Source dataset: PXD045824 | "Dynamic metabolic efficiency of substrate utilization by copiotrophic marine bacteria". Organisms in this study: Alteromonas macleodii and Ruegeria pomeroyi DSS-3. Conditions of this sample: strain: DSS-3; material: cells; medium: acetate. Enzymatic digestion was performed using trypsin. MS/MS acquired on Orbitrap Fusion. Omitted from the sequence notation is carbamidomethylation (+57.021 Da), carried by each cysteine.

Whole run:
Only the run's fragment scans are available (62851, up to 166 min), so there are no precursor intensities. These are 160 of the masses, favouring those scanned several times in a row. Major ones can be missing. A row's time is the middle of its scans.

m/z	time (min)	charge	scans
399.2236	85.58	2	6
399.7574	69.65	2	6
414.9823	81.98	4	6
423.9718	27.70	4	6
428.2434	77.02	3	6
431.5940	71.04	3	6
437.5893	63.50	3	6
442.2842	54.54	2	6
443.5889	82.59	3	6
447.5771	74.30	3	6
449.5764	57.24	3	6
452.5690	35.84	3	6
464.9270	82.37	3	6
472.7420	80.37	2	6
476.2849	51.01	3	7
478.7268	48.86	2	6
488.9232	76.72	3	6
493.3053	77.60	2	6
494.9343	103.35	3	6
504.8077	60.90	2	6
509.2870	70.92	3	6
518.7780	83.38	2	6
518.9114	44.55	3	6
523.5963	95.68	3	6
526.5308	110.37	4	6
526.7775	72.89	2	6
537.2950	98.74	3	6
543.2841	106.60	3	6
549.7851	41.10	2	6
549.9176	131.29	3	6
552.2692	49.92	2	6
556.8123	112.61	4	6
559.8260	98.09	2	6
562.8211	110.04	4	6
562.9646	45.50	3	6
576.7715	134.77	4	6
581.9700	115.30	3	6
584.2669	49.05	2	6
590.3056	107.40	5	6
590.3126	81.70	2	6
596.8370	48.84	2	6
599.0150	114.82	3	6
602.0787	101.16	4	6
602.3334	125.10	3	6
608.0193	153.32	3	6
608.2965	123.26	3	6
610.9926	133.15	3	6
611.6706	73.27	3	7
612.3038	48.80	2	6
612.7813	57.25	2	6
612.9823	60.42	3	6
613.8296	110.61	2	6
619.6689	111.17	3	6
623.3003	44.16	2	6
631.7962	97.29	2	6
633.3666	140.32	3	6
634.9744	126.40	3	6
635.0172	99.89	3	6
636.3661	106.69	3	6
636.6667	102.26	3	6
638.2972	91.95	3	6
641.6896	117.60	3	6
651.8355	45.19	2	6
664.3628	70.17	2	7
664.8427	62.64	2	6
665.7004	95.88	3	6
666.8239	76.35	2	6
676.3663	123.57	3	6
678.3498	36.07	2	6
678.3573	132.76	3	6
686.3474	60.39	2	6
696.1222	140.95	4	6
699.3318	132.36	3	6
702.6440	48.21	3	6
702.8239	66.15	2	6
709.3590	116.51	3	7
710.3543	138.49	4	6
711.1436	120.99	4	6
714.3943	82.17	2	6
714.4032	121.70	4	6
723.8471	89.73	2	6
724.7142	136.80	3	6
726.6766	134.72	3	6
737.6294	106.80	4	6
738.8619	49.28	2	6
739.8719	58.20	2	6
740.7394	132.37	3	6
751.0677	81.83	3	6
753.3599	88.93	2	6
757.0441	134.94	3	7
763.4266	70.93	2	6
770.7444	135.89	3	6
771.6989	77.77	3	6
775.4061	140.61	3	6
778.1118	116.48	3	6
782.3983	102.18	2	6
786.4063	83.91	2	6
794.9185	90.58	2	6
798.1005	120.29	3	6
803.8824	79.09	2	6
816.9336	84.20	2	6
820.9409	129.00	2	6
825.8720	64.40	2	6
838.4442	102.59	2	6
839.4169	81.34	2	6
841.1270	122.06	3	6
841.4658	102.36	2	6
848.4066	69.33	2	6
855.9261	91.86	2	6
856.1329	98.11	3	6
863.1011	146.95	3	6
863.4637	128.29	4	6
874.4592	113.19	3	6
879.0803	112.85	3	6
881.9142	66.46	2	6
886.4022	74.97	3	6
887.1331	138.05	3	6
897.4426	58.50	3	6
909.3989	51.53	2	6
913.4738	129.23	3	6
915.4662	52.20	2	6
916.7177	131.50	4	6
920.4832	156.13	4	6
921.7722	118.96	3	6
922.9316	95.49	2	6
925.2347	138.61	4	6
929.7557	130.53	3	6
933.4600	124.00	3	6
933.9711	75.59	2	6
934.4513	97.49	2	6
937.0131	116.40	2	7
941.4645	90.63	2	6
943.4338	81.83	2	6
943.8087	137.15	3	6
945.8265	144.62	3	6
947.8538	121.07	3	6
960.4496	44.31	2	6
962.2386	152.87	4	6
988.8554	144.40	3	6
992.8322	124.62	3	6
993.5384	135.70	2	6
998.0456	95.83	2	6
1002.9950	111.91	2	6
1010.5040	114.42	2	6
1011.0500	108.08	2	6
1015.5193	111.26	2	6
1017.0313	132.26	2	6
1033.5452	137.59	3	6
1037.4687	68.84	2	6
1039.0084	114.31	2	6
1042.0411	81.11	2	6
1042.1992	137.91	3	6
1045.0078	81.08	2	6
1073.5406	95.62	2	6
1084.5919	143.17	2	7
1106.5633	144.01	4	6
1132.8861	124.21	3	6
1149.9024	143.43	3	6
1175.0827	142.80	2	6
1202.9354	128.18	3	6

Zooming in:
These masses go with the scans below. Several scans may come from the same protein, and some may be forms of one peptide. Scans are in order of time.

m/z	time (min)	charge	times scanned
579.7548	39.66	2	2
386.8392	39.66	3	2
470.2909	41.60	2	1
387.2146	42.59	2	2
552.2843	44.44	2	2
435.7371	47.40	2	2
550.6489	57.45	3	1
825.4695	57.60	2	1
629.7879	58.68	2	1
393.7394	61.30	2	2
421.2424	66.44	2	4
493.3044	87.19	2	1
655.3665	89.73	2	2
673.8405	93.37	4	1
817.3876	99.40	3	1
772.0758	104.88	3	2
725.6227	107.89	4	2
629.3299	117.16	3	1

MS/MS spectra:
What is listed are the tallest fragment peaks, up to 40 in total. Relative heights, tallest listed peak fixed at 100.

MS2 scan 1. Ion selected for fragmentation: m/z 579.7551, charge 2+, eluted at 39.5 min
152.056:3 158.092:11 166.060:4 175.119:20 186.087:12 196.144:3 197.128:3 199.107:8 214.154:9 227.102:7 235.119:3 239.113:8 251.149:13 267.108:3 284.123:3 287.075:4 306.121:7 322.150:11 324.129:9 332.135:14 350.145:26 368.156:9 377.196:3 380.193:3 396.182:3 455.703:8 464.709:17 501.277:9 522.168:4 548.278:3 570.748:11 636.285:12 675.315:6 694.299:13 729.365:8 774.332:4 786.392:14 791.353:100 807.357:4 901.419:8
Peaks accounted for: y1 +R = 175.119, y3 +MA = 377.196, y6 +DAM = 694.299, y7 +P = 791.353, y7^2 = 396.182, y8^2 +H = 464.709, b3 +ETH = 368.156, y1-17 = 158.092, y7-17 = 774.332, y8-18^2 = 455.703, b3-18 = 350.145, precursor-18^2 = 570.748, internal-HP = 235.119, internal-TH = 239.113, internal-PDA = 284.123
Assignment: ETHPDAMMAR
Posterior probability: 0.99
Source protein: DnaJ-like protein DjlA, putative (SPO1108, Q5LUE6)

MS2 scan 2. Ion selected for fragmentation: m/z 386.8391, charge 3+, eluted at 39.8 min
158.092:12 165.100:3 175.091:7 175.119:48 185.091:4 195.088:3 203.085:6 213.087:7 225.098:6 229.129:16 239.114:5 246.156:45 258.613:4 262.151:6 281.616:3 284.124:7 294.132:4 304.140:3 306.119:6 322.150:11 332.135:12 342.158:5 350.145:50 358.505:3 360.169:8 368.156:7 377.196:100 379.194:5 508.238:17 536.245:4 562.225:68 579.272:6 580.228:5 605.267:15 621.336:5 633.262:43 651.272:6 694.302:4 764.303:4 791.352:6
Same neutral mass as scan 1, at another charge and at about the same time. Shared peaks include that scan's b3, y1, y3, y6 and y7.
Peaks accounted for: y1 +R = 175.119, y2 +A = 246.156, y3 +M = 377.196, y4 +M = 508.238, y5 +A = 579.272, y6 +D = 694.302, y7 +P = 791.352, b3 +ETH = 368.156, b6 +PDA = 651.272, y1-17 = 158.092, y2-17 = 229.129, y3-17 = 360.169, b2-18 = 213.087, b3-18 = 350.145, b5-18 = 562.225, b5-18^2 = 281.616, b6-18 = 633.262, b7-18 = 764.303, internal-AM-28 = 175.091, internal-AM = 203.085, internal-TH = 239.114, internal-PDA = 284.124
Assignment: ETHPDAMMAR
Posterior probability: 0.99
Source protein: DnaJ-like protein DjlA, putative (SPO1108, Q5LUE6)

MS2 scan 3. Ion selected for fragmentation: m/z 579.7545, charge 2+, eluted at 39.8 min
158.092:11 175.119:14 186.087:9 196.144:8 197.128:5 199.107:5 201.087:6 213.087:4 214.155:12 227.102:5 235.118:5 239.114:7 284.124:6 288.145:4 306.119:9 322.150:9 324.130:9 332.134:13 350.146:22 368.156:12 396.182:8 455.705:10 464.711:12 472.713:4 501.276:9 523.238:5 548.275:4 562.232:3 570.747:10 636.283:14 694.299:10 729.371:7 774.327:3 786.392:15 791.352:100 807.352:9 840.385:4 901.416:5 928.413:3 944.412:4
Same neutral mass as scan 2, in a different charge state and at about the same time. The peaks in common include that scan's b3, y1, y6 and y7.
Peaks accounted for: y1 +R = 175.119, y6 = 694.299, y7 +P = 791.352, y7^2 = 396.182, y8 +H = 928.413, y8^2 = 464.711, b3 +ETH = 368.156, y1-17 = 158.092, y7-17 = 774.327, y8-18^2 = 455.705, b2-18 = 213.087, b3-18 = 350.146, precursor-18^2 = 570.747, internal-HP = 235.118, internal-TH = 239.114, internal-PDA = 284.124
Assignment: ETHPDAMMAR
Posterior probability: 0.90
Source protein: DnaJ-like protein DjlA, putative (SPO1108, Q5LUE6)

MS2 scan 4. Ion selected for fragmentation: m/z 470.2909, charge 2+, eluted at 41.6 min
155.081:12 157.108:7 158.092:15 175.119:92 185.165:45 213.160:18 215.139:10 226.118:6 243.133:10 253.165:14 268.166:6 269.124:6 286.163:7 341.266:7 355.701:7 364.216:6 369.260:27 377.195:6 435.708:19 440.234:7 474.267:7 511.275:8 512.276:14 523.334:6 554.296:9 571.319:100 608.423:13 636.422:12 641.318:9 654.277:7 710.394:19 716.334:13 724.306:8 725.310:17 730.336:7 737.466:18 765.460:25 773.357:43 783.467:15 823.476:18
Peaks accounted for: y1 +R = 175.119, y4 +GIE = 474.267, y5 +P = 571.319, y5^2 = 286.163, y6^2 +R = 364.216, b2 +VL = 213.160, b3 +R = 369.260, b5 +PG = 523.334, b6 +I = 636.422, b7 +E = 765.460, y1-18 = 157.108, y1-17 = 158.092, y5-17 = 554.296, y6-17 = 710.394, y6-17^2 = 355.701, y7-17 = 823.476, b5-18^2 = 253.165, a2 = 185.165, a3 = 341.266, a6 = 608.423, a7 = 737.466, internal-PG = 155.081, internal-IE-28 = 215.139, internal-IE = 243.133, internal-PGI = 268.166
Assignment: VLRPGIER
Posterior probability: 0.99
Source protein: 2-polyprenylphenol 6-hydroxylase (ubiB, Q5LWU1)

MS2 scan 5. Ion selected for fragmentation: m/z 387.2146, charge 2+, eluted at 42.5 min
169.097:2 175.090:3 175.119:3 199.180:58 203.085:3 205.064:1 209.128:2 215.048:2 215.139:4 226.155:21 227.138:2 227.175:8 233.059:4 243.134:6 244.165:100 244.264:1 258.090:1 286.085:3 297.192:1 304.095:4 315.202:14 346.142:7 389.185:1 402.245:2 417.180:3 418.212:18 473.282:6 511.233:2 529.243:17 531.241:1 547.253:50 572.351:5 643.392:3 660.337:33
Peaks accounted for: y2 +PK = 244.165, y3 +A = 315.202, y2-18 = 226.155, y2-17 = 227.138, y3-18 = 297.192
Assignment: FVPDAPK
Posterior probability: 0.25
Close rivals: something unlisted (confidence 0.75)
Source protein: DnaJ-like protein DjlA, putative (SPO1108, Q5LUE6), if the peptide is right

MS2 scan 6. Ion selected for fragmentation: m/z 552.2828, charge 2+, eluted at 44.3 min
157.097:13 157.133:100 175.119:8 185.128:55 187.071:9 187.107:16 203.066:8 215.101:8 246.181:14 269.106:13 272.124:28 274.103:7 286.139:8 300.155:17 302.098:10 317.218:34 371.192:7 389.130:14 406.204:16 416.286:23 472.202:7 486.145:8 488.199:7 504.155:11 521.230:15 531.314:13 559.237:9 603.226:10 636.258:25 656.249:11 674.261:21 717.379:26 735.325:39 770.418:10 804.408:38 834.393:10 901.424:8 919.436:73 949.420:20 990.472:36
Peaks accounted for: y2 +VK = 246.181, y3 +A = 317.218, y4 +V = 416.286, y5 +D = 531.314, y7 +GE = 717.379, y8 +S = 804.408, y9 +D = 919.436, y10 +A = 990.472, b2 +LA = 185.128, b3 +D = 300.155, y9-18 = 901.424, a2 = 157.133, internal-AD = 187.071, internal-DV-28 = 187.107, internal-DS = 203.066, internal-DV = 215.101, internal-ADS = 274.103, internal-DVA = 286.139, internal-GED = 302.098, internal-DSGE = 389.130
Assignment: LADSGEDVAVK
Posterior probability: 0.99
Source protein: 2-polyprenylphenol 6-hydroxylase (ubiB, Q5LWU1)
Another precursor seems to contribute: GVDVVDDSSGR, charge 2, m/z 553.26; its peaks: b2 = 157.097, y1 = 175.119, b3 = 272.124, b4 = 371.192, y4 = 406.204, y5 = 521.230, y6 = 636.258, y7 = 735.325, y8 = 834.393, y9 = 949.420

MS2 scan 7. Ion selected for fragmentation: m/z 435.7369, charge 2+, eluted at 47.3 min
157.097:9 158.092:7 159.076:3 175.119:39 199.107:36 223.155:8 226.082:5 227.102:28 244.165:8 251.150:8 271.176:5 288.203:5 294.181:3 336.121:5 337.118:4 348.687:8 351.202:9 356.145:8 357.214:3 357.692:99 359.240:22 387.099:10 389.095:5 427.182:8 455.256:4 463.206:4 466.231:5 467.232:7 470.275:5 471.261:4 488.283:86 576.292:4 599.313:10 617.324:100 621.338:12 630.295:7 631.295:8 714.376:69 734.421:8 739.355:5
Peaks accounted for: y1 +R = 175.119, y2 +I = 288.203, y3 +A = 359.240, y4 +E = 488.283, y5 +E = 617.324, y6 +P = 714.376, y6^2 = 357.692, b2 +GV = 157.097, y1-17 = 158.092, y2-17 = 271.176, y4-18 = 470.275, y5-18 = 599.313, y6-18^2 = 348.687, internal-PE-28 = 199.107, internal-PE = 227.102, internal-PEE = 356.145, internal-PEEA = 427.182
Assignment: GVPEEAIR
Posterior probability: 0.99
Source protein: DnaJ-like protein DjlA, putative (SPO1108, Q5LUE6)

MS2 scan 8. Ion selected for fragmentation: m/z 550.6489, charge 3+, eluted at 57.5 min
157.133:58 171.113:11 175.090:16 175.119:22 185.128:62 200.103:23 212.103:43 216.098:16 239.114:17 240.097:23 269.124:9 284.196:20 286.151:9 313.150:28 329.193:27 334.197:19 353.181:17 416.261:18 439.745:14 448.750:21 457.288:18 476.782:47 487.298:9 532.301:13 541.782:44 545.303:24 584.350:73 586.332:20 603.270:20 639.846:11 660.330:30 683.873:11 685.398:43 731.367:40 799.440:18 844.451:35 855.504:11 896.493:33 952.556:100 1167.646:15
Peaks accounted for: y1 +R = 175.119, y3 +PG = 329.193, y4 +K = 457.288, y5 +E = 586.332, y6 +V = 685.398, y8 +GL = 855.504, y9 +P = 952.556, y9^2 = 476.782, y11 +SQ = 1167.646, y13^2 +AQ = 683.873, b2 +AL = 185.128, b3 +V = 284.196, y6-18^2 = 334.197, y10-17^2 = 532.301, y12-17^2 = 639.846, a2 = 157.133, internal-VA = 171.113, internal-AQ = 200.103, internal-QS = 216.098, internal-SQP = 313.150
Assignment: ALVAQSQPGLVEKPGR
Posterior probability: 0.99
Source protein: 2-polyprenylphenol 6-hydroxylase (ubiB, Q5LWU1)
Another precursor seems to contribute: AMPNTPAAIGR, charge 2, m/z 549.79; its peaks: y4 = 416.261, y5 = 487.298, y6 = 584.350, y8 = 799.440, y9 = 896.493

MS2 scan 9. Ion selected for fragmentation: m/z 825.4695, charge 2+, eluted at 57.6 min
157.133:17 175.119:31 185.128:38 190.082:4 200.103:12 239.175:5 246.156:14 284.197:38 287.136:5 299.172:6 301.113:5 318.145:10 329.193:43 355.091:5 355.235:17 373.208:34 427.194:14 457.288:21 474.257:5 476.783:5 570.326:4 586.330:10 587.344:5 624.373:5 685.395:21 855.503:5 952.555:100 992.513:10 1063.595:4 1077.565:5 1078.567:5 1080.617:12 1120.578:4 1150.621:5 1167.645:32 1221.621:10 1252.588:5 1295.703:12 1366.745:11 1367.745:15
Same neutral mass as scan 8, at another charge and at about the same time. The peaks in common include scan 8's y3, y4, y5, y6, y8, y9, y9^2 and y11.
Peaks accounted for: y1 +R = 175.119, y3 +PG = 329.193, y4 +K = 457.288, y5 +E = 586.330, y6 +V = 685.395, y8 +GL = 855.503, y9 +P = 952.555, y9^2 = 476.783, y10 +Q = 1080.617, y11 +S = 1167.645, y12 +Q = 1295.703, y13 +A = 1366.745, b2 +AL = 185.128, b3 +V = 284.197, b4 +A = 355.235, b6 +QS = 570.326, y10-17 = 1063.595, y11-17 = 1150.621, a2 = 157.133, internal-AQ = 200.103, internal-AQS = 287.136, internal-VAQ = 299.172, internal-PGLVEK = 624.373, y13 13C = 1367.745
Assignment: ALVAQSQPGLVEKPGR
Posterior probability: 0.99
Source protein: 2-polyprenylphenol 6-hydroxylase (ubiB, Q5LWU1)

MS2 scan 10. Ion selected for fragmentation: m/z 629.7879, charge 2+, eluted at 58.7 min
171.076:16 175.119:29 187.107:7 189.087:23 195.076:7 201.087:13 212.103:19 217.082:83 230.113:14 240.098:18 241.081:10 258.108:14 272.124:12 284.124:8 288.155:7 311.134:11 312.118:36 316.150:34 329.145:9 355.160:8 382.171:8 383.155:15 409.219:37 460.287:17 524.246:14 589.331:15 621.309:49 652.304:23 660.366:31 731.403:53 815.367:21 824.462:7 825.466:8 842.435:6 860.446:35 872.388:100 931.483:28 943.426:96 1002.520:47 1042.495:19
Peaks accounted for: y1 +R = 175.119, y3 +YA = 409.219, y4 +D = 524.246, y5 +Q = 652.304, y6 +Y = 815.367, y7 +G = 872.388, y8 +A = 943.426, y9 +V = 1042.495, b2 +TD = 217.082, b3 +V = 316.150, a2 = 189.087, a3 = 288.155
Assignment: TDVAGYQDYAR
Posterior probability: 0.99
Source protein: DnaJ-like protein DjlA, putative (SPO1108, Q5LUE6)
Another precursor seems to contribute: QEAAEAAEATLR, charge 2, m/z 630.31; its peaks: b2 = 258.108, b3 = 329.145, y4 = 460.287, y5 = 589.331, y6 = 660.366, y7 = 731.403, y8 = 860.446, y9 = 931.483, y10 = 1002.520

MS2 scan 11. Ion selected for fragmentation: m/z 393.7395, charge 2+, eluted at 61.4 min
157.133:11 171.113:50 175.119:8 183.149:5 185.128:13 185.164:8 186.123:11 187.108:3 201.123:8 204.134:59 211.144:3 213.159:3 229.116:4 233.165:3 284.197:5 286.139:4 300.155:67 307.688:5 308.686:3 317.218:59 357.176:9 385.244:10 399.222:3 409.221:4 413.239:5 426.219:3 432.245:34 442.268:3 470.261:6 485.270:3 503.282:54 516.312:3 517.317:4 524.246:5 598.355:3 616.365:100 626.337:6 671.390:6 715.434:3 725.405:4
Peaks accounted for: y2 +GK = 204.134, y3 +L = 317.218, y4 +D = 432.245, y5 +A = 503.282, y6 +L = 616.365, y6^2 = 308.686, y7 +V = 715.434, b2 +AV = 171.113, b3 +L = 284.197, b5 +AD = 470.261, y2-18 = 186.123, y2-17 = 187.108, y5-18 = 485.270, y6-18 = 598.355, a5 = 442.268, internal-LA-28 = 157.133, internal-LA = 185.128, internal-VL-28 = 185.164, internal-DL-28 = 201.123, internal-VL = 213.159, internal-DL = 229.116, internal-DLG = 286.139, internal-LAD = 300.155, internal-ADLG = 357.176, internal-VLAD = 399.222, internal-LADL = 413.239
Assignment: AVLADLGK
Posterior probability: 0.99
Source protein: 2-polyprenylphenol 6-hydroxylase (ubiB, Q5LWU1)

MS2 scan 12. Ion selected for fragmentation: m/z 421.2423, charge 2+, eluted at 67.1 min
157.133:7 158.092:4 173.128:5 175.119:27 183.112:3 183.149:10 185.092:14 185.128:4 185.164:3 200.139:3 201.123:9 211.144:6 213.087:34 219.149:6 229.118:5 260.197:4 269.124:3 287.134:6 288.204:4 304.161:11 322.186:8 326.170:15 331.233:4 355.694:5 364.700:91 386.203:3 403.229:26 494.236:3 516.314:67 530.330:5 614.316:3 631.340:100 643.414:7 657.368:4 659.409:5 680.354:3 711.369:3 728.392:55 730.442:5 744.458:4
Peaks accounted for: y1 +R = 175.119, y2 +E = 304.161, y3 +V = 403.229, y4 +L = 516.314, y5 +D = 631.340, y6 +P = 728.392, y6^2 = 364.700, b2 +LP = 211.144, b3 +D = 326.170, y1-17 = 158.092, y2-17 = 287.134, y3-17 = 386.203, y5-17 = 614.316, y6-17 = 711.369, y6-18^2 = 355.694, a2 = 183.149, internal-PD-28 = 185.092, internal-DL-28 = 201.123, internal-PD = 213.087, internal-DL = 229.118
Assignment: LPDLVER
Posterior probability: 0.99
Source protein: 2-polyprenylphenol 6-hydroxylase (ubiB, Q5LWU1)

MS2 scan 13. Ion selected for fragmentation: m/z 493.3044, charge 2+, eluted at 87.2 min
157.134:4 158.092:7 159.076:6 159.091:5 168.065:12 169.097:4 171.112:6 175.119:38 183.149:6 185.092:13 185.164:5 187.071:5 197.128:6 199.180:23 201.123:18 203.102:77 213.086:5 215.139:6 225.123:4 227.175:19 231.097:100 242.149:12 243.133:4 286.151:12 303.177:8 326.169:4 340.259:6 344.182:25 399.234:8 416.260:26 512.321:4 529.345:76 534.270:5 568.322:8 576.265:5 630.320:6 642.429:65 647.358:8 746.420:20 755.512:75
Peaks accounted for: y1 +R = 175.119, y2 +Q = 303.177, y3 +L = 416.260, y4 +L = 529.345, y5 +I = 642.429, y6 +L = 755.512, b2 +TE = 231.097, b3 +L = 344.182, y1-17 = 158.092, y2-17 = 286.151, y3-17 = 399.234, y4-17 = 512.321, b2-18 = 213.086, b3-18 = 326.169, a2 = 203.102, internal-LI-28 = 199.180, internal-EL-28 = 215.139, internal-EL-18 = 225.123, internal-LI = 227.175, internal-LQ = 242.149, internal-EL = 243.133, internal-LIL = 340.259
Assignment: TELILLQR
Posterior probability: 0.99
Source protein: 2-polyprenylphenol 6-hydroxylase (ubiB, Q5LWU1)

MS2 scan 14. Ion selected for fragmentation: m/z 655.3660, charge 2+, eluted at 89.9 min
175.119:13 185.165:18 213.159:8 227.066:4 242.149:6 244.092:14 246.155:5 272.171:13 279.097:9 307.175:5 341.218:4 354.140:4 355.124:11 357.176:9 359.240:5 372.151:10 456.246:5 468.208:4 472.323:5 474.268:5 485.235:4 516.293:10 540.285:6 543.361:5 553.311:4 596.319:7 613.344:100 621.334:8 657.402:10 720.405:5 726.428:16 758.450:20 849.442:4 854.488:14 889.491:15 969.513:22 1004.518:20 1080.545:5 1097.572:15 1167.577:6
Peaks accounted for: y1 +R = 175.119, y2 +P = 272.171, y4 +PF = 516.293, y5 +P = 613.344, y5^2 = 307.175, y6 +L = 726.428, y7 +Q = 854.488, y8 +D = 969.513, y9 +Q = 1097.572, b2 +VL = 213.159, b3 +Q = 341.218, b4 +D = 456.246, y5-17 = 596.319, y9-17 = 1080.545, y9-18^2 = 540.285, a2 = 185.165, internal-LQ = 242.149, internal-QD = 244.092, internal-LQD = 357.176, internal-QDQ = 372.151, internal-LQDQ = 485.235
Assignment: VLQDQLPPFPR
Posterior probability: 0.99
Source protein: 2-polyprenylphenol 6-hydroxylase (ubiB, Q5LWU1)

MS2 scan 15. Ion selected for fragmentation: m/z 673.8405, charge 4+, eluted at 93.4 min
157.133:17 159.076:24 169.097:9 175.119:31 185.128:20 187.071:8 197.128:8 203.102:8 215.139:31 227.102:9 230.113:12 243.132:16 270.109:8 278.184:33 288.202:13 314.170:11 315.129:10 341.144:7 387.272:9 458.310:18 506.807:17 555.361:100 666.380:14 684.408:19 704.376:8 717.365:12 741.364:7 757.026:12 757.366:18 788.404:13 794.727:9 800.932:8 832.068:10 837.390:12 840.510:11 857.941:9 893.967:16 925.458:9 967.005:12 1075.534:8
Peaks accounted for: y1 +R = 175.119, y9^2 = 506.807, y15^2 = 857.941, y17^2 +FA = 967.005, b2 +LE = 243.132, a2 = 215.139
Assignment: LESAAASEFADNTKEDAGFRLPPVR with an M+1 precursor
Posterior probability: 0.55
Close rivals: something unlisted (confidence 0.45)
Source protein: 2-polyprenylphenol 6-hydroxylase (ubiB, Q5LWU1), if the peptide is right

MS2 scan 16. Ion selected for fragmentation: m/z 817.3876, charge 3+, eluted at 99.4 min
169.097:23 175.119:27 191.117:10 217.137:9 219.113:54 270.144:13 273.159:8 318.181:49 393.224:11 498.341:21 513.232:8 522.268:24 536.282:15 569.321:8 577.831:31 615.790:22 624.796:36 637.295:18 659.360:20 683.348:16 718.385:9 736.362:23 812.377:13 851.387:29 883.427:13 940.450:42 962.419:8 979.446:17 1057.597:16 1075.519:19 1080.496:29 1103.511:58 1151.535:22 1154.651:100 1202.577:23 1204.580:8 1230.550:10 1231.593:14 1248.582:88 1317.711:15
Peaks accounted for: y1 +R = 175.119, y3 +FA = 393.224, y4 +E = 522.268, y5 +D = 637.295, y6 +V = 736.362, y7 +D = 851.387, y8 +Q = 979.446, y9 +T = 1080.496, y10 +A = 1151.535, y11 +P = 1248.582, y11^2 = 624.796, b5 = 536.282, b6 +F = 683.348, b8 +EA = 883.427, b9 +G = 940.450, b10 +Y = 1103.511, b11 +V = 1202.577, y8-17 = 962.419, y11-18^2 = 615.790, a10 = 1075.519, internal-PA = 169.097, internal-FA-28 = 191.117, internal-FA = 219.113, internal-PAT = 270.144, internal-PATQD = 513.232
Assignment: VAEVHFEAGYVPATQDVDEFAR
Posterior probability: 0.99
Source protein: 2-polyprenylphenol 6-hydroxylase (ubiB, Q5LWU1)

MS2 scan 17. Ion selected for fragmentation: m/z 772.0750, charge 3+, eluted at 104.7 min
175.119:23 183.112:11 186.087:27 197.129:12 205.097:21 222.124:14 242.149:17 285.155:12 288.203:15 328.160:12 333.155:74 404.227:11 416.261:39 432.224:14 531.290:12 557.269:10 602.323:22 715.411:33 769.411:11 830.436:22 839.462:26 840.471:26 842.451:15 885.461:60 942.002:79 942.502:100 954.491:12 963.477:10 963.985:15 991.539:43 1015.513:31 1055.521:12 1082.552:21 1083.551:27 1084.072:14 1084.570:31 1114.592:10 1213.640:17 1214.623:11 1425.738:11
Peaks accounted for: y1 +R = 175.119, y2 +L = 288.203, y3 +Q = 416.261, y4 +D = 531.290, y5 +A = 602.323, y6 +L = 715.411, y7 +D = 830.436, y9 +GQ = 1015.513, y10 +V = 1114.592, y11 +V = 1213.640, y13 +PD = 1425.738, y16^2 +STR = 885.461, y17^2 +L = 942.002, y18^2 +V = 991.539, y20^2 +GQ = 1084.072, b2 +FG = 205.097, b3 +Q = 333.155, b4 +V = 432.224, b10-18 = 1083.551, a4 = 404.227, internal-GQ = 186.087, internal-QL = 242.149, internal-GQV = 285.155, y17^2 13C = 942.502, y20^2 13C = 1084.570
Assignment: FGQVLSTRPDVVGQDLADQLR
Posterior probability: 0.99
Source protein: 2-polyprenylphenol 6-hydroxylase (ubiB, Q5LWU1)

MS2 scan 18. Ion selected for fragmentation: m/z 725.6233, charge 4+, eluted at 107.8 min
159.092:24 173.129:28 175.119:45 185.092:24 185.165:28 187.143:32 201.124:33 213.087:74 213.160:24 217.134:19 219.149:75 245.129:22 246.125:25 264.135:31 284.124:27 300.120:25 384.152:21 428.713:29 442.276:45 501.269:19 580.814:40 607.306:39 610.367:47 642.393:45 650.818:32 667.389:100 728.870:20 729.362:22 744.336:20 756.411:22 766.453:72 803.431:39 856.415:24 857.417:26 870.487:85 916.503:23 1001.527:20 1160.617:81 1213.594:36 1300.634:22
Peaks accounted for: y5 = 642.393, y7 +PM = 870.487, y8 +M = 1001.527, y8^2 = 501.269, y10 +PD = 1213.594, y10^2 = 607.306, y11 +S = 1300.634, y11^2 = 650.818, y13^2 +GV = 728.870, y6-17 = 756.411, a2 = 219.149, internal-PDA = 284.124, internal-SPD = 300.120
Assignment: FVPDAPKDPYTVLGVSPDMPMPEIRK
Posterior probability: 0.60
Close rivals: something unlisted (confidence 0.40)
Source protein: DnaJ-like protein DjlA, putative (SPO1108, Q5LUE6), if the peptide is right

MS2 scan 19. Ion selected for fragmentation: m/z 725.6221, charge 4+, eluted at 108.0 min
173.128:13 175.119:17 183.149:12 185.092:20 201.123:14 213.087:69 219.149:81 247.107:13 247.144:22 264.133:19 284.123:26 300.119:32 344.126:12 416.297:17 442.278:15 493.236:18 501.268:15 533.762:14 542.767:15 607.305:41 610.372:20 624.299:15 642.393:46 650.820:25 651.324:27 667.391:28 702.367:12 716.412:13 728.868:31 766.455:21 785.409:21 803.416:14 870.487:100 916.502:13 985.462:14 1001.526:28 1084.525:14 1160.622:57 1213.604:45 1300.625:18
Peaks accounted for: y3 +IRK = 416.297, y5 +PE = 642.393, y7 +PM = 870.487, y8 +M = 1001.526, y8^2 = 501.268, y10 +PD = 1213.604, y10^2 = 607.305, y11 +S = 1300.625, y11^2 = 650.820, y13^2 +GV = 728.868, y14^2 +L = 785.409, b2 +FV = 247.144, a2 = 219.149, internal-TV-28 = 173.128, internal-SP = 185.092, internal-TV = 201.123, internal-PD = 213.087, internal-PDA = 284.123, internal-SPD = 300.119, internal-PDM = 344.126, internal-PDAPKD = 624.299, y11^2 13C = 651.324
Assignment: FVPDAPKDPYTVLGVSPDMPMPEIRK
Posterior probability: 0.90
Source protein: DnaJ-like protein DjlA, putative (SPO1108, Q5LUE6)

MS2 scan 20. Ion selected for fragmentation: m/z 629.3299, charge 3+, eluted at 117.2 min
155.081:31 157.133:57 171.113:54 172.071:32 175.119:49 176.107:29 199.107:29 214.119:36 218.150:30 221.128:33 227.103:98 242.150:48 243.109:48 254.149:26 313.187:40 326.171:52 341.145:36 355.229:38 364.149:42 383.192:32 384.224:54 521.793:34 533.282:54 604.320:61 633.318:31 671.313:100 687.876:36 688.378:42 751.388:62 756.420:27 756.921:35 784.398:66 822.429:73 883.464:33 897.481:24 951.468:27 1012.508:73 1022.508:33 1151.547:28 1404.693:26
Peaks accounted for: y1 +R = 175.119, y6^2 = 355.229, y9^2 +AFD = 521.793, y14^2 = 756.420, b2 +NG = 172.071, b3 +A = 243.109, y14^2 13C = 756.921
Assignment: NGAMAAVLDAFDAPRPLR with an M+1 precursor
Posterior probability: 0.90
Source protein: 2-polyprenylphenol 6-hydroxylase (ubiB, Q5LWU1)

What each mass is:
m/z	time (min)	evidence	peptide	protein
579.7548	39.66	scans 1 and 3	ETHPDAMMAR	DnaJ-like protein DjlA, putative (Q5LUE6)
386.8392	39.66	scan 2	ETHPDAMMAR	DnaJ-like protein DjlA, putative (Q5LUE6)
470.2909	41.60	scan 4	VLRPGIER	ubiB
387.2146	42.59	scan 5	FVPDAPK (only a guess)	DnaJ-like protein DjlA, putative (Q5LUE6), if the peptide is right
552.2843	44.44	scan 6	LADSGEDVAVK	ubiB
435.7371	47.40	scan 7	GVPEEAIR	DnaJ-like protein DjlA, putative (Q5LUE6)
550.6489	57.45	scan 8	ALVAQSQPGLVEKPGR	ubiB
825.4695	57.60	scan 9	ALVAQSQPGLVEKPGR	ubiB
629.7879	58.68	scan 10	TDVAGYQDYAR	DnaJ-like protein DjlA, putative (Q5LUE6)
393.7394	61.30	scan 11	AVLADLGK	ubiB
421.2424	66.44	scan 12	LPDLVER	ubiB
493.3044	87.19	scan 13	TELILLQR	ubiB
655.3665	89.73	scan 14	VLQDQLPPFPR	ubiB
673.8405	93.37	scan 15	LESAAASEFADNTKEDAGFRLPPVR with an M+1 precursor (uncertain)	ubiB, if the peptide is right
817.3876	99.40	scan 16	VAEVHFEAGYVPATQDVDEFAR	ubiB
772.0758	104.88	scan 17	FGQVLSTRPDVVGQDLADQLR	ubiB
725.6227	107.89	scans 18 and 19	FVPDAPKDPYTVLGVSPDMPMPEIRK	DnaJ-like protein DjlA, putative (Q5LUE6)
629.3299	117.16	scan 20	NGAMAAVLDAFDAPRPLR with an M+1 precursor	ubiB

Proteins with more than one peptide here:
- Scans 1, 2, 3, 7, 10 and 19: 4 peptides of DnaJ-like protein DjlA, putative (SPO1108, Q5LUE6). These scans cover residues 86-96, 155-180 and 188-205 of its 226 residues. Scans 5 and 18 may belong here too.
- Scans 4, 6, 8, 9, 11, 12, 13, 14, 16, 17 and 20: 10 peptides of 2-polyprenylphenol 6-hydroxylase (ubiB, Q5LWU1). These scans cover residues 20-37, 75-106, 145-163, 338-359, 398-405, 443-450 and 462-484 of its 509 residues. Scan 15 may belong here too.